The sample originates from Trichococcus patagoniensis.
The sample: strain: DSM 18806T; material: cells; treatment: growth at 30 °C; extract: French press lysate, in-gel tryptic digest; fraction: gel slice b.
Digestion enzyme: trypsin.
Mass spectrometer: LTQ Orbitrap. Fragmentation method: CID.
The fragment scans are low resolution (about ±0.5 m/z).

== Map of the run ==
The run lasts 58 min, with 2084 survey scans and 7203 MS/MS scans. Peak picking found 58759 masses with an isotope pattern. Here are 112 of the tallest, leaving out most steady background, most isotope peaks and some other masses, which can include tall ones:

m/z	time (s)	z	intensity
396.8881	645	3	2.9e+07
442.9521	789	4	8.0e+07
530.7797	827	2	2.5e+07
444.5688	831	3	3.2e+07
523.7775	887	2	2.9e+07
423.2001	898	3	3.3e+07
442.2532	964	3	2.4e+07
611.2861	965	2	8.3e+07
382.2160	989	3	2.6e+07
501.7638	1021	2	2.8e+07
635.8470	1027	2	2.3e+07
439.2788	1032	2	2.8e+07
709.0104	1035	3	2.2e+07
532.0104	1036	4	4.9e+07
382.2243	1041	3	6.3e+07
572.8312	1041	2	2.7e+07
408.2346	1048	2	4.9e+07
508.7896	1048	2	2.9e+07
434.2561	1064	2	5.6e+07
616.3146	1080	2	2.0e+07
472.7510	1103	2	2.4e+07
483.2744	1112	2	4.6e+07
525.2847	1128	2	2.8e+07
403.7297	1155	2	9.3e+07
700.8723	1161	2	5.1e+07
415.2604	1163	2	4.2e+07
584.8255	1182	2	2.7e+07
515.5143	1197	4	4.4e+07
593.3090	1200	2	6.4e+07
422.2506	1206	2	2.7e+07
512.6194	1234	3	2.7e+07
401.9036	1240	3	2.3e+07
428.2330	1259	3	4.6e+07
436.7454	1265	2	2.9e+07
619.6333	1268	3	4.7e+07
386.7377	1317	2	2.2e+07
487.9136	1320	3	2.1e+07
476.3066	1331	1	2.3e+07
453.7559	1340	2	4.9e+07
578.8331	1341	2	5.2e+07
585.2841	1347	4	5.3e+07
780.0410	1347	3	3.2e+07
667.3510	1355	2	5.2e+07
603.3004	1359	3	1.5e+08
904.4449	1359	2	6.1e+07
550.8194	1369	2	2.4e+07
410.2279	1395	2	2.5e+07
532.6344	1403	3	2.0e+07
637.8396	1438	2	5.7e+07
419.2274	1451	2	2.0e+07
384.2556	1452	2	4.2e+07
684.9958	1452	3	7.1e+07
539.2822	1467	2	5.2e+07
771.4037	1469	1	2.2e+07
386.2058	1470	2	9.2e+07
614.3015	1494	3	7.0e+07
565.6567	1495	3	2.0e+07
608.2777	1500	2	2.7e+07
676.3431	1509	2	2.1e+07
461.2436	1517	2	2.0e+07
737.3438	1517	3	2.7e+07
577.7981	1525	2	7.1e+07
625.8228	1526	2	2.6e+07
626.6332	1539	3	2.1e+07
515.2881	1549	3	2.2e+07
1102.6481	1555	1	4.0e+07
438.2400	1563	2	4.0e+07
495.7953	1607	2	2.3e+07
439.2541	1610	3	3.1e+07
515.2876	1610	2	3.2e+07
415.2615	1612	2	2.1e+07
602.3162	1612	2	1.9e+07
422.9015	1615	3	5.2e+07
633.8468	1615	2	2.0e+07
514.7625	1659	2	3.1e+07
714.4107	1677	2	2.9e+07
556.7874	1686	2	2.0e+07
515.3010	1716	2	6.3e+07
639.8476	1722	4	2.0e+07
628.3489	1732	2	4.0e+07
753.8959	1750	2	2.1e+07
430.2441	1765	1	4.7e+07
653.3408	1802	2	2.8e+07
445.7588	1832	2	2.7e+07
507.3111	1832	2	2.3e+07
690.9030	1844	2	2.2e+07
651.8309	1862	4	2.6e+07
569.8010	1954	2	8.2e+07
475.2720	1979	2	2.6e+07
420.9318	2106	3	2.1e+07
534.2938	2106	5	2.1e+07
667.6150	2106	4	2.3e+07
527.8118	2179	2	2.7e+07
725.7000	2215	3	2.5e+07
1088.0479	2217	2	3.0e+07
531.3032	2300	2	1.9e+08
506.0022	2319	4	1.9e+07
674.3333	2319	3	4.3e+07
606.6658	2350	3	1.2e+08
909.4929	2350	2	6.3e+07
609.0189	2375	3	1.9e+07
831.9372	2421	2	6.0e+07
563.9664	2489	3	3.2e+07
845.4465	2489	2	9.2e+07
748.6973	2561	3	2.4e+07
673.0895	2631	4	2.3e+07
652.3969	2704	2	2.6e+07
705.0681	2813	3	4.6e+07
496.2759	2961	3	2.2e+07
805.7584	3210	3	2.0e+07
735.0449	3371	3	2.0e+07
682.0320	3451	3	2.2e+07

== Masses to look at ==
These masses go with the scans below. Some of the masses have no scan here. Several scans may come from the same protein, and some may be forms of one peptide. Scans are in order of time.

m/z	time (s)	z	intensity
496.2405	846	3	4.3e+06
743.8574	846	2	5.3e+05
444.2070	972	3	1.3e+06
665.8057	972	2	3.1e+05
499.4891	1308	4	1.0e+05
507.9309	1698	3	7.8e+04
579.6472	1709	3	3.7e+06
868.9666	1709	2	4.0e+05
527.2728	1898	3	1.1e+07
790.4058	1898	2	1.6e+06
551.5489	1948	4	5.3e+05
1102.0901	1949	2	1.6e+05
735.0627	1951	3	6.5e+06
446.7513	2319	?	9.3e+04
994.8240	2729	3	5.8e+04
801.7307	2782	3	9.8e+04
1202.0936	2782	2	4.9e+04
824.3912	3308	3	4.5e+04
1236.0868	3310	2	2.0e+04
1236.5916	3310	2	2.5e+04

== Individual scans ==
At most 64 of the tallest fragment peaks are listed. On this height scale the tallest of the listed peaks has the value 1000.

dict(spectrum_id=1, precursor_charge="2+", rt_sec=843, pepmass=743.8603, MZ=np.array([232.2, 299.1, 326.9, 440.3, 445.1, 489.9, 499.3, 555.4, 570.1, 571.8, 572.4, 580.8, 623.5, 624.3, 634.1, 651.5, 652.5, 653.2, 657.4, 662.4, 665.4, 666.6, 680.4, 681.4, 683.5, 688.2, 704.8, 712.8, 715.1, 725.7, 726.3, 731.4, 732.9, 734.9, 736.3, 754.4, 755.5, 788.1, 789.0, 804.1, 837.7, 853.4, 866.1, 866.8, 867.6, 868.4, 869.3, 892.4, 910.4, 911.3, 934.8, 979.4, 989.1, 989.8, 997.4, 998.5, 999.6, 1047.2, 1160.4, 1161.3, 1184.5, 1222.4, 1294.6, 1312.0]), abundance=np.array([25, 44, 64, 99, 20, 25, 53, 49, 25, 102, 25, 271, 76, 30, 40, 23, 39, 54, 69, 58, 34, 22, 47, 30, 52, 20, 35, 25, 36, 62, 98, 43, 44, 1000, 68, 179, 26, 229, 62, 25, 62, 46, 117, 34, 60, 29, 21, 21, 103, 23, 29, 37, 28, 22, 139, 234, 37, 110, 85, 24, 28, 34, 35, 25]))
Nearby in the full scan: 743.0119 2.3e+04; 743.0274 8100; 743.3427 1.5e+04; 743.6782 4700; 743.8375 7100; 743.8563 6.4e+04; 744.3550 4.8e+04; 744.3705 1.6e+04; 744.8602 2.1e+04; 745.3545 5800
Explained peaks: y3 +HKR (440.3), y5 +QD (683.5), y6 +A (754.4), y7 +V (853.4), y8 +G (910.4), y9 +S (997.4), y9 2+ (499.3), y10 +Y (1160.4), y10 2+ (580.8), y11 2+ +Y (662.4), b5 (634.1), b9 (1047.2), b10 +H (1184.5), y5-H2O (665.4), y6-H2O (736.3), y8-H2O (892.4), y9-H2O (979.4), y10-H2O 2+ (571.8), b11-H2O (1294.6), a2 (299.1), parent-H2O 2+ (734.9), y6 M+1 (755.5), y8 M+1 (911.3), y10 M+1 (1161.3)
Sequence: YYYSGVAQDHKR
Match confidence: 99%
Source protein: Phosphoribosylamine--glycine ligase (purD, A0A2T5IIJ8)

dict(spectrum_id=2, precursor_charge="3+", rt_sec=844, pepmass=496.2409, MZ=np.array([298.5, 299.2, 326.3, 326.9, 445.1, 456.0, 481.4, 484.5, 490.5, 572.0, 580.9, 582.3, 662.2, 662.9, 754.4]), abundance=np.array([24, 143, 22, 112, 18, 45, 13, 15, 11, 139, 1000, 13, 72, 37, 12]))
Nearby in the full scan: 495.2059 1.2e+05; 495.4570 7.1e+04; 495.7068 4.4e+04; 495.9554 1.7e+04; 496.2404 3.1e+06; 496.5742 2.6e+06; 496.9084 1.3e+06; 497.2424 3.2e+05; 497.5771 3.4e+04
Same neutral mass as scan 1, in a different charge state and at about the same time. The peaks in common include that scan's y6, y10 2+ and y11 2+.
Explained peaks: y6 (754.4), y8 2+ +GV (456.0), y10 2+ +YS (580.9), y11 2+ +Y (662.2), b2 +YY (326.9), y10-H2O 2+ (572.0), a2 (299.2)
Sequence: YYYSGVAQDHKR
Match confidence: 90%
Source protein: Phosphoribosylamine--glycine ligase (purD, A0A2T5IIJ8)

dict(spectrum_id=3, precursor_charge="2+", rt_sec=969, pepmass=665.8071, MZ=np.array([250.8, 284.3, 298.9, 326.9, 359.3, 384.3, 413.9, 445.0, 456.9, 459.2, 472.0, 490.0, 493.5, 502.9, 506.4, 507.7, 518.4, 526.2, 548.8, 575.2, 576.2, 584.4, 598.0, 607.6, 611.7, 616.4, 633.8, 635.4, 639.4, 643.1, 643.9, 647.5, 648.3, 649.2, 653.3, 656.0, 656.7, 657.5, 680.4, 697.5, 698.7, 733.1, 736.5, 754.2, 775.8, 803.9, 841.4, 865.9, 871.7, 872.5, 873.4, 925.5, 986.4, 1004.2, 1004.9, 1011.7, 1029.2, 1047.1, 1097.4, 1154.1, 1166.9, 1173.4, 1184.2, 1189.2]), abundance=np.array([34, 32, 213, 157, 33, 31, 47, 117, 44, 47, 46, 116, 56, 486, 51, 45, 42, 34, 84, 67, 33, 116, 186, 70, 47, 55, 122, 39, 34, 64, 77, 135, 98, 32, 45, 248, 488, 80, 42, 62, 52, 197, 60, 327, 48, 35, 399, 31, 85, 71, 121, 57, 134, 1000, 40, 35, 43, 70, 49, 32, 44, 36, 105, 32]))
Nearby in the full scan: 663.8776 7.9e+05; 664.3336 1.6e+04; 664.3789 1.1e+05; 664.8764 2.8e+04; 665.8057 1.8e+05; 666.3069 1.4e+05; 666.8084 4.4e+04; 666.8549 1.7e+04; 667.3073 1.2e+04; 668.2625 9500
Against scan 2, the neutral mass is about 156.10 Da lighter. Recurring here: scan 2's b2. Shifted by that mass, divided by the ion's charge: that scan's y6 to 598.0 (y5 here), y10 2+ to 502.9 (y9 2+ here), y11 2+ to 584.4 (y10 2+ here).
Explained peaks: y5 (598.0), y7 +GV (754.2), y8 +S (841.4), y9 +Y (1004.2), y9 2+ (502.9), y10 2+ +Y (584.4), b2 +YY (326.9), b3 +Y (490.0), b6 +SGV (733.1), b9 +AQD (1047.1), b10 +H (1184.2), b3-H2O (472.0), b9-H2O (1029.2), a2 (298.9), parent-H2O 2+ (656.7)
Sequence: YYYSGVAQDHK
Match confidence: 99%
Source protein: Phosphoribosylamine--glycine ligase (purD, A0A2T5IIJ8)

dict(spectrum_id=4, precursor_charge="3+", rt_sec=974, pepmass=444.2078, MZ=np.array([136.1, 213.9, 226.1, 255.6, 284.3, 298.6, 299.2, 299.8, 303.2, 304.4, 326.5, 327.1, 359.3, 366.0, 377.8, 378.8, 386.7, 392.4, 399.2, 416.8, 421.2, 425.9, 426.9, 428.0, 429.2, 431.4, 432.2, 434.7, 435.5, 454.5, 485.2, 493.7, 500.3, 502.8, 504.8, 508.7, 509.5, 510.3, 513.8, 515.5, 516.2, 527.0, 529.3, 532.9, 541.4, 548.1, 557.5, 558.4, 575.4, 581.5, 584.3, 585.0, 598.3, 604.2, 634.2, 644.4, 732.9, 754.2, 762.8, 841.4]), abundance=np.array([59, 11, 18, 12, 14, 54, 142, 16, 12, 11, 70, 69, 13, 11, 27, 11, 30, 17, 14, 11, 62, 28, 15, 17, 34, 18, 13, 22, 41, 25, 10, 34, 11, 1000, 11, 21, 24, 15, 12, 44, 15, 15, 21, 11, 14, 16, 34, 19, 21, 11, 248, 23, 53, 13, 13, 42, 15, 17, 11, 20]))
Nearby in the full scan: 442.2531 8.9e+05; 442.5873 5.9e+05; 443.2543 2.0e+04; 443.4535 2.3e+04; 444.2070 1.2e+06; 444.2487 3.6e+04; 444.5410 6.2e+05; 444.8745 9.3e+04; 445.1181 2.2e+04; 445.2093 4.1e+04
Same neutral mass as scan 3, in a different charge state and at about the same time. Shared peaks include scan 3's b2, y5, y8 and y9 2+.
Explained peaks: y5 (598.3), y7 2+ +GV (377.8), y8 +S (841.4), y8 2+ (421.2), y9 2+ +Y (502.8), b2 +YY (327.1), a2 (299.2)
Sequence: YYYSGVAQDHK
Match confidence: 99%
Source protein: Phosphoribosylamine--glycine ligase (purD, A0A2T5IIJ8)

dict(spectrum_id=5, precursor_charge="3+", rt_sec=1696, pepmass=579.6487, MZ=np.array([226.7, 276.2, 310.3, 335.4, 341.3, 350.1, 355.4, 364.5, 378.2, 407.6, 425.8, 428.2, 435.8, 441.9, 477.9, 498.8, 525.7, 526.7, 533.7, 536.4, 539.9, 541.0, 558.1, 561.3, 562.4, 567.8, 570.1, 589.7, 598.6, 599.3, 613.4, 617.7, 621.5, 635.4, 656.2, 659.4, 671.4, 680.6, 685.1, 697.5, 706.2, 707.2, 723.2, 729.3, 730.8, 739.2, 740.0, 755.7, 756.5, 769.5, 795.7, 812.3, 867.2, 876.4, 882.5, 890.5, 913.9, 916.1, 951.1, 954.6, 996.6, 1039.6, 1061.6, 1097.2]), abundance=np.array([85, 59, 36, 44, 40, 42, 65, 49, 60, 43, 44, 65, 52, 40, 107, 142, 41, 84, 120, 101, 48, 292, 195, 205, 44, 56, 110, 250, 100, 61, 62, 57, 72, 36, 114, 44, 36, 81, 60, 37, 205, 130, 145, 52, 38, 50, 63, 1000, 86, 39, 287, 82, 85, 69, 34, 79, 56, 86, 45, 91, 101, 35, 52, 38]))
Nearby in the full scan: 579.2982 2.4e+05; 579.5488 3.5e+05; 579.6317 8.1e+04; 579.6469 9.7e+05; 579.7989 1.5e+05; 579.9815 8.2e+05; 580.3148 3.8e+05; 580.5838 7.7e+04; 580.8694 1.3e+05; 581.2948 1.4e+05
Explained peaks: y3 +C[Carbamidomethyl]AK (378.2), y4 +Y (541.0), y7 2+ +ETV (435.8), b5 (558.1), b8 +PLV (867.2), b9 +E (996.6), b9 2+ (498.8), b11 2+ +TV (598.6), b12 2+ +Y (680.6), y6-H2O (723.2), b11-H2O 2+ (589.7), b14 2+ or y14-H2O 2+ (795.7)
Sequence: KLTQSPLVETVYC[Carbamidomethyl]AK
Match confidence: 95%
Source protein: Phosphoribosylamine--glycine ligase (purD, A0A2T5IIJ8)

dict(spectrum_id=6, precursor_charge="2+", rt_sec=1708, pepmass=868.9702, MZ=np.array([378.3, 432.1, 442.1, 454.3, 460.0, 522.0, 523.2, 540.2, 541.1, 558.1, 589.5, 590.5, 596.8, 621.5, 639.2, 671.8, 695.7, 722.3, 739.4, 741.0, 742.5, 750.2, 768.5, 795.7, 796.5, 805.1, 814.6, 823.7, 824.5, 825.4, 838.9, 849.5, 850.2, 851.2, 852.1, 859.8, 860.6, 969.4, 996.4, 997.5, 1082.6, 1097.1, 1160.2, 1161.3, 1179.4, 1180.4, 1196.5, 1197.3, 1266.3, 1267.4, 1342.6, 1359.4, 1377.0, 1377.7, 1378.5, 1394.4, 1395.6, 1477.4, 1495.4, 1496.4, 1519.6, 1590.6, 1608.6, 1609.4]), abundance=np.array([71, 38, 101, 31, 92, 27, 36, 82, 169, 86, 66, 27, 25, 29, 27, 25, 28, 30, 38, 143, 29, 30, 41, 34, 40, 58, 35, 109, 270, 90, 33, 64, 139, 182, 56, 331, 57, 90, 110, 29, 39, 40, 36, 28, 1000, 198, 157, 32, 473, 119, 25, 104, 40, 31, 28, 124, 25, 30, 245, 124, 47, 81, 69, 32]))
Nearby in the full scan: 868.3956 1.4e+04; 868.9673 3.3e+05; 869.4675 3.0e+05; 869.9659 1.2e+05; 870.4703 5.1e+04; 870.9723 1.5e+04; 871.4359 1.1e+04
Explained peaks: y6 (741.0), y8 +VE (969.4), y10 +PL (1179.4), y11 +S (1266.3), y12 +Q (1394.4), y13 +T (1495.4), y14 +L (1608.6), b5 (558.1), b9 (996.4), b11 +TV (1196.5), b12 +Y (1359.4), b13 +C[Carbamidomethyl] (1519.6), b14 +A (1590.6), y13-H2O (1477.4), b5-H2O (540.2), b7-H2O (750.2), b8-H2O (849.5), b8-NH3 (850.2), b12-NH3 (1342.6), y4 or b5-NH3 (541.1), parent-H2O 2+ (859.8), b9 M+1 (997.5), y10 M+1 (1180.4), b11 M+1 (1197.3), y11 M+1 (1267.4), y12 M+1 (1395.6), y13 M+1 (1496.4), y14 M+1 (1609.4)
Sequence: KLTQSPLVETVYC[Carbamidomethyl]AK
Match confidence: 99%
Source protein: Phosphoribosylamine--glycine ligase (purD, A0A2T5IIJ8)

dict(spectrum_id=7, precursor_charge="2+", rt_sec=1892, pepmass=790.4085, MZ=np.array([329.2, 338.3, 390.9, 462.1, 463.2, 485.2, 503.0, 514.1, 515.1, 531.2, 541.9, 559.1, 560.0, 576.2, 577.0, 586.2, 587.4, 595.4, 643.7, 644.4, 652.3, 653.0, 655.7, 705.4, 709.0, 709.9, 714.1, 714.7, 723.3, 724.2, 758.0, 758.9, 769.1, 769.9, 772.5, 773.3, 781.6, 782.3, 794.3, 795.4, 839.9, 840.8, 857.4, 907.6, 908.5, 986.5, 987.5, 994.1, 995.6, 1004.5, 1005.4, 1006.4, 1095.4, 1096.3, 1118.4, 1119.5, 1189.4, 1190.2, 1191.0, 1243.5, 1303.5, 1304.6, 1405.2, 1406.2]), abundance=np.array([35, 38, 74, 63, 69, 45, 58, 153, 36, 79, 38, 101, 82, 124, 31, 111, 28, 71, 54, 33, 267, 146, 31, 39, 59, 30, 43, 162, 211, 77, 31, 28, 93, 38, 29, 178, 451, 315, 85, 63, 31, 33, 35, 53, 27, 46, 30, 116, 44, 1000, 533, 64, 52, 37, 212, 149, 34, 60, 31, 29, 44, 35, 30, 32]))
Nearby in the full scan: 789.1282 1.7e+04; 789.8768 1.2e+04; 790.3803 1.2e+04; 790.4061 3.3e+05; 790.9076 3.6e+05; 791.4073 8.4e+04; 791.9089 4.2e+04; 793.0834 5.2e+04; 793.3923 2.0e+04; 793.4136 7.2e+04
Explained peaks: y3 +FYR (485.2), y4 +T (586.2), y5 +H (723.3), y6 +A (794.3), y8 +PI (1004.5), y9 +N (1118.4), y10 +A (1189.4), y10 2+ (595.4), y11 +N (1303.5), y11 2+ (652.3), y12 2+ +L (709.0), b3 +YLN (390.9), b4 +A (462.1), b5 +N (576.2), b8 +PIA (857.4), b10 +HT (1095.4), y8-H2O (986.5), b5-NH3 (559.1), parent-H2O 2+ (781.6), y5 M+1 (724.2), y8 M+1 (1005.4), b10 M+1 (1096.3), y9 M+1 (1119.5), y11 M+1 (1304.6)
Sequence: YLNANPIAHTFYR
Match confidence: 99%
Source protein: Phosphoribosylamine--glycine ligase (purD, A0A2T5IIJ8)

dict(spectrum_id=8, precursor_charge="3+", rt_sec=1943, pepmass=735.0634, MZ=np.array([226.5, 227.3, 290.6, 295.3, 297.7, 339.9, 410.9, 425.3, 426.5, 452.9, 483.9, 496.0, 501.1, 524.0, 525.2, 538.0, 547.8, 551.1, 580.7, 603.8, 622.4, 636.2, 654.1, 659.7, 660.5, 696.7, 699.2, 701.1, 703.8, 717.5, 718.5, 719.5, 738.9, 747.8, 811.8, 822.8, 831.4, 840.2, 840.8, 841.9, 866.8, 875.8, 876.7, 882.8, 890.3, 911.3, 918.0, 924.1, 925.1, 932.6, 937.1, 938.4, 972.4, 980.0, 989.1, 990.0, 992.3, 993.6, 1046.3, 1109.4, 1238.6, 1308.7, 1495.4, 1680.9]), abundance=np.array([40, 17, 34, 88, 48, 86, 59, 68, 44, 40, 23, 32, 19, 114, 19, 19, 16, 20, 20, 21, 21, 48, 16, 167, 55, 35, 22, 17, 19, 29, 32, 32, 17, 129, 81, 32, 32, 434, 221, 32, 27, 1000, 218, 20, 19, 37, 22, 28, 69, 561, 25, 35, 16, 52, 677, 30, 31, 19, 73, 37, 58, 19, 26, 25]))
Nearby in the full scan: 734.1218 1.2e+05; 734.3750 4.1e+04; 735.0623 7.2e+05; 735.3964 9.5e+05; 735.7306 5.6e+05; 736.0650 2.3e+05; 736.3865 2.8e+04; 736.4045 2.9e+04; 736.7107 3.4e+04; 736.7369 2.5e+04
Explained peaks: y13 2+ (747.8), y14 2+ +Q (811.8), y15 2+ +G (840.2), y16 2+ +A (875.8), y17 2+ +I (932.6), y18 2+ +L (989.1), y18 3+ (659.7), b3 +ILL (339.9), b4 +I (452.9), b5 +A (524.0), b11 (1109.4), y16-H2O 2+ (866.8), b5 M+1 (525.2)
Sequence: ILLIAGQGETLQDAQDKAYR
Match confidence: 99%
Source protein: Phosphoribosylamine--glycine ligase (purD, A0A2T5IIJ8)

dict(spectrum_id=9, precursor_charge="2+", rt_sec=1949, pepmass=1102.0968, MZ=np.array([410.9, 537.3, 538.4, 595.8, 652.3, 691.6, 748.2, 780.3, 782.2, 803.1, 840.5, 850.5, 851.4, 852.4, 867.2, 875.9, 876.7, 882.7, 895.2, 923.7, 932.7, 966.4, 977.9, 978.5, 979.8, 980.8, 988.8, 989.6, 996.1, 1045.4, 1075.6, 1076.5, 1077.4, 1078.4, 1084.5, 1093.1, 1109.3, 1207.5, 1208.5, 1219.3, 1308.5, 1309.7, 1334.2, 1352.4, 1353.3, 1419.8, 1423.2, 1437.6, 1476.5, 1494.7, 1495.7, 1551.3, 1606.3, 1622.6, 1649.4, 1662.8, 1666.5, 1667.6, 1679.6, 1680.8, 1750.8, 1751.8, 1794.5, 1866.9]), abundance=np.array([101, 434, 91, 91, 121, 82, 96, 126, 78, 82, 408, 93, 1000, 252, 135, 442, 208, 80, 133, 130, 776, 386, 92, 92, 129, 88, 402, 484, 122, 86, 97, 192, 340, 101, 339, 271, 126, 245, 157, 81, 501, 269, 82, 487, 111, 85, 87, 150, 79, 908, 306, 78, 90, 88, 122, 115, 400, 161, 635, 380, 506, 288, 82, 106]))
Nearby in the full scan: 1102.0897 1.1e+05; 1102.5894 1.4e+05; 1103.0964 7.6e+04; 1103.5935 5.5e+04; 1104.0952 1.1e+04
Same neutral mass as scan 8, in a different charge state and at about the same time. The peaks in common include scan 8's b11, y15 2+, y16 2+, y17 2+ and y18 2+.
Explained peaks: y4 (537.3), y5 +D (652.3), y6 +Q (780.3), y7 +A (851.4), y8 +D (966.4), y10 +LQ (1207.5), y11 +T (1308.5), y12 +E (1437.6), y13 +G (1494.7), y14 +Q (1622.6), y15 +G (1679.6), y15 2+ (840.5), y16 +A (1750.8), y16 2+ (875.9), y17 2+ +I (932.7), y18 2+ +L (988.8), y19 2+ +L (1045.4), b9 (895.2), b11 +TL (1109.3), y9-H2O (1076.5), y9-NH3 (1077.4), y13-H2O (1476.5), b10-H2O (978.5), y13 2+ or b8-H2O (748.2), parent-H2O 2+ (1093.1), y4 M+1 (538.4), y7 M+1 (852.4), y9-NH3 M+1 (1078.4), y10 M+1 (1208.5), y13 M+1 (1495.7), y15 M+1 (1680.8), y16 M+1 (1751.8)
Sequence: ILLIAGQGETLQDAQDKAYR
Match confidence: 99%
Source protein: Phosphoribosylamine--glycine ligase (purD, A0A2T5IIJ8)

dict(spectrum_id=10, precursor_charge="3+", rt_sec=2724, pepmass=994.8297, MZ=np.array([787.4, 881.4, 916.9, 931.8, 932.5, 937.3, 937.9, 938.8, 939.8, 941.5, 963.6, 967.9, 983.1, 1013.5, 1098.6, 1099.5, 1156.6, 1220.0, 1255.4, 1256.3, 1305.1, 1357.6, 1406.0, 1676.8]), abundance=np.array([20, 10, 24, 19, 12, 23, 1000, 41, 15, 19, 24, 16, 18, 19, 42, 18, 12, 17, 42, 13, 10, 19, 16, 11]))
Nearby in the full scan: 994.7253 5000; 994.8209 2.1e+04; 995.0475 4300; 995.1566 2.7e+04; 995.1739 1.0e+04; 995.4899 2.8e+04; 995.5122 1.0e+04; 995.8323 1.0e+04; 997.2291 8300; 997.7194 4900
Explained peaks: y20 2+ (1098.6), y23 2+ +AQD (1255.4), y26 3+ +PGM[Oxidation] (937.9), b8 (787.4)
Sequence: GNPGM[Oxidation]AQDGITLVDIAENDHQGLVQFVK
Match confidence: 60%
Source protein: Phosphoribosylamine--glycine ligase (purD, A0A2T5IIJ8), if the peptide is right

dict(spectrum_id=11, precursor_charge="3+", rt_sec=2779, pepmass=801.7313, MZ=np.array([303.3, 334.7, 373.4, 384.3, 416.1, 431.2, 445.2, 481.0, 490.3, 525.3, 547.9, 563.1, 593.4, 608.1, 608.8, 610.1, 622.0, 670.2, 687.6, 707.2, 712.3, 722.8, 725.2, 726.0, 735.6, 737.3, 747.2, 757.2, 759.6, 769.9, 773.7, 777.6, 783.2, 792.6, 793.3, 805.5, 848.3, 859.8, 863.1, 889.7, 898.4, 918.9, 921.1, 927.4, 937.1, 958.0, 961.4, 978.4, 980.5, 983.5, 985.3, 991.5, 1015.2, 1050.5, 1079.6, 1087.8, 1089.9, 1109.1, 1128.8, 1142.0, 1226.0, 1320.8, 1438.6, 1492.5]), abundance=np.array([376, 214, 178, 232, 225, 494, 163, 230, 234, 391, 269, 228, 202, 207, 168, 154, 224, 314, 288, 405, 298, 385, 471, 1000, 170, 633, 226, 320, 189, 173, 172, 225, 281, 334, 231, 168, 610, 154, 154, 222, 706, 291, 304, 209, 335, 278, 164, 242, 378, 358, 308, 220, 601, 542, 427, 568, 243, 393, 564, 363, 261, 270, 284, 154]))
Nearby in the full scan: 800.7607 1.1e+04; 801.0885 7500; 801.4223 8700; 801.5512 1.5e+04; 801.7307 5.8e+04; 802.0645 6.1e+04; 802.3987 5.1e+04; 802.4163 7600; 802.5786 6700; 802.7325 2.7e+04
Explained peaks: y3 +GVK (303.3), y5 +AA (445.2), y6 +Y (608.1), y7 +V (707.2), y20 2+ (1087.8), b14 2+ (792.6), b16 2+ +IV (898.4), b20 2+ (1079.6), b21 2+ +V (1128.8), b16-H2O 2+ (889.7), y13 2+ or b13 2+ (712.3), y9 or b9 (980.5)
Sequence: DIPLPDLDTENAEC[Carbamidomethyl]IVYAAGVK
Match confidence: 90%
Source protein: Phosphoribosylamine--glycine ligase (purD, A0A2T5IIJ8)

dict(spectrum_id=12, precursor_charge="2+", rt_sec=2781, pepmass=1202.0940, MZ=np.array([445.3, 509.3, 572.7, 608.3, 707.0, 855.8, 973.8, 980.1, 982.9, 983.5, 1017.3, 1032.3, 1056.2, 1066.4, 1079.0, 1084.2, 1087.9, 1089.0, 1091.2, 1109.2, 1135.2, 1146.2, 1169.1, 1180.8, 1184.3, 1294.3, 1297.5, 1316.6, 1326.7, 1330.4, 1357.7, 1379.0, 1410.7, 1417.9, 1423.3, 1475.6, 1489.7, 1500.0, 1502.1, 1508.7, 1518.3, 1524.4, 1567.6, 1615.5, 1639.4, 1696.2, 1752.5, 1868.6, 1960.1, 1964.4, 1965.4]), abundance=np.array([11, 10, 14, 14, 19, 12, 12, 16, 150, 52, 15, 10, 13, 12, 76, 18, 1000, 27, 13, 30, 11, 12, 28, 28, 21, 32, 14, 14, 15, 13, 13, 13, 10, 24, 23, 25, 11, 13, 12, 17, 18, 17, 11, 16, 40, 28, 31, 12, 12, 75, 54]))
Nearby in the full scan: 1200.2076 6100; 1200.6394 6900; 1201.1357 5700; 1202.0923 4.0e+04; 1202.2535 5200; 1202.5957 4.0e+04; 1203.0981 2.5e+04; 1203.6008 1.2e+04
Explained peaks: y15 (1639.4), y16 +L (1752.5), y18 2+ +PD (982.9), y20 2+ +PL (1087.9)
Sequence: DIPLPDLDTENAEC[Carbamidomethyl]IVYAAGVK
Match confidence: 99%
Source protein: Phosphoribosylamine--glycine ligase (purD, A0A2T5IIJ8)

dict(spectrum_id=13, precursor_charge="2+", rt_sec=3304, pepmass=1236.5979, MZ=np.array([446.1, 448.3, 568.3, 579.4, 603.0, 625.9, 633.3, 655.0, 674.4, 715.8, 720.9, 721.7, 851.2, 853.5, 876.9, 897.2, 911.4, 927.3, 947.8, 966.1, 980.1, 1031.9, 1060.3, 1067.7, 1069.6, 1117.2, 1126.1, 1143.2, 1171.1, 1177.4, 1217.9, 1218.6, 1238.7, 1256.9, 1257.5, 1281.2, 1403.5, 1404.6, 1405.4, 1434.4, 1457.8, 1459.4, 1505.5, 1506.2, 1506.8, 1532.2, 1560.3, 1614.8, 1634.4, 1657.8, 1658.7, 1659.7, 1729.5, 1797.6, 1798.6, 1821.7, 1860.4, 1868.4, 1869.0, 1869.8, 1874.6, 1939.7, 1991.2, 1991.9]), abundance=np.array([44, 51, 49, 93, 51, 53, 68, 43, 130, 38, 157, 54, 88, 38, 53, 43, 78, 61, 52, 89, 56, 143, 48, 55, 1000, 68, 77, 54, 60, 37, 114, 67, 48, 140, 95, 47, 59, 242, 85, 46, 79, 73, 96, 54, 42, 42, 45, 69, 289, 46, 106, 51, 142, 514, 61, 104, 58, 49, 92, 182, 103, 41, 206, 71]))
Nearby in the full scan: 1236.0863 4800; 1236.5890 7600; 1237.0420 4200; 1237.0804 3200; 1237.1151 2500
Explained peaks: y5 (579.4), y11 (1257.5), y12 +F (1404.6), y13 +T (1505.5), y14 +E (1634.4), y15 +Y (1797.6), y16 +A (1869.0), y17 +A (1939.7), y19 2+ +PT (1069.6), y20 2+ +I (1126.1), b6 (603.0), b7 +A (674.4), b9 +YE (966.1), b16 (1821.7), b18 +AV (1991.9), y6-NH3 (633.3), b17-H2O (1874.6), y12 M+1 (1405.4), y15 M+1 (1798.6)
Sequence: YGIPTAAYETFEDYEAAVAYVK selected as M+1
Match confidence: 99%
Source protein: Phosphoribosylamine--glycine ligase (purD, A0A2T5IIJ8)

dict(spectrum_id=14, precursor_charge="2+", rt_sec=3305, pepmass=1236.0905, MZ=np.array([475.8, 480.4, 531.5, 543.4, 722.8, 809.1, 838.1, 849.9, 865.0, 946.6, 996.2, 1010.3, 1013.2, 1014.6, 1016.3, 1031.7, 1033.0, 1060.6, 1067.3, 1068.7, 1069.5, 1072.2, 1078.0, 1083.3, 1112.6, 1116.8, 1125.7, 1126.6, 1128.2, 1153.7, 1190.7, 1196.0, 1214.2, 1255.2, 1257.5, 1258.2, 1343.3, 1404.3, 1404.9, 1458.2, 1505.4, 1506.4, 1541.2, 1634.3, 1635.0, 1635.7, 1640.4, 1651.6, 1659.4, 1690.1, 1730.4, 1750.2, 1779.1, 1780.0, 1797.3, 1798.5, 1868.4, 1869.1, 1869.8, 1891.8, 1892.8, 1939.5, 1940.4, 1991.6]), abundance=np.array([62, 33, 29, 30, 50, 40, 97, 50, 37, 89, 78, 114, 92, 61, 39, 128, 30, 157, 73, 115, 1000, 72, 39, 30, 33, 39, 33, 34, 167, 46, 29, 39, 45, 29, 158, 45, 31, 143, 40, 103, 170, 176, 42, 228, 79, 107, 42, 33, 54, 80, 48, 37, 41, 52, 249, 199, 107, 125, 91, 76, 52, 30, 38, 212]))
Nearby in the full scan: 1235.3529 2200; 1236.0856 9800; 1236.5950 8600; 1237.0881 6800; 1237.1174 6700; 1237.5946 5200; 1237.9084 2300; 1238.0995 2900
Explained peaks: y9 (1013.2), y10 +D (1128.2), y11 +E (1257.5), y12 +F (1404.3), y13 +T (1505.4), y14 +E (1634.3), y16 +AY (1868.4), y17 +A (1939.5), y19 2+ +PT (1069.5), y20 2+ +I (1125.7), b10 (1067.3), b11 +F (1214.2), b12 +E (1343.3), b13 +D (1458.2), b18 (1991.6), y9-NH3 (996.2), y13 M+1 (1506.4), y17 M+1 (1940.4)
Sequence: YGIPTAAYETFEDYEAAVAYVK
Match confidence: 99%
Source protein: Phosphoribosylamine--glycine ligase (purD, A0A2T5IIJ8)

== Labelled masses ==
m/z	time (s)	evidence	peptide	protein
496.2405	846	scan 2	YYYSGVAQDHKR	purD
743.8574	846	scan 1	YYYSGVAQDHKR	purD
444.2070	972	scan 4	YYYSGVAQDHK	purD
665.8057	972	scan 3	YYYSGVAQDHK	purD
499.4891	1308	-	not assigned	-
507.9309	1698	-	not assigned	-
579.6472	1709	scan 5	KLTQSPLVETVYC[Carbamidomethyl]AK	purD
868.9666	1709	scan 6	KLTQSPLVETVYC[Carbamidomethyl]AK	purD
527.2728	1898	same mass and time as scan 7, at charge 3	YLNANPIAHTFYR	purD
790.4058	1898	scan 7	YLNANPIAHTFYR	purD
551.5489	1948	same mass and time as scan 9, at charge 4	ILLIAGQGETLQDAQDKAYR	purD
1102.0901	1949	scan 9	ILLIAGQGETLQDAQDKAYR	purD
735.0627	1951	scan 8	ILLIAGQGETLQDAQDKAYR	purD
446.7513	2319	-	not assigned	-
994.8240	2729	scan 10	GNPGM[Oxidation]AQDGITLVDIAENDHQGLVQFVK (uncertain)	purD, if the peptide is right
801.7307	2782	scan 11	DIPLPDLDTENAEC[Carbamidomethyl]IVYAAGVK	purD
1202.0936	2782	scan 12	DIPLPDLDTENAEC[Carbamidomethyl]IVYAAGVK	purD
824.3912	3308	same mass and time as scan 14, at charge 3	YGIPTAAYETFEDYEAAVAYVK	purD
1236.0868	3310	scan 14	YGIPTAAYETFEDYEAAVAYVK	purD
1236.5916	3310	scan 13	YGIPTAAYETFEDYEAAVAYVK selected as M+1	purD

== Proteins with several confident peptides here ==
- Scans 1, 2, 3, 4, 5, 6, 7, 8, 9, 11, 12, 13 and 14: 7 peptides of Phosphoribosylamine--glycine ligase (purD, A0A2T5IIJ8). These scans cover residues 18-32, 114-135, 205-216, 345-366 and 379-411 of its 424 residues. Scan 10 may belong here too.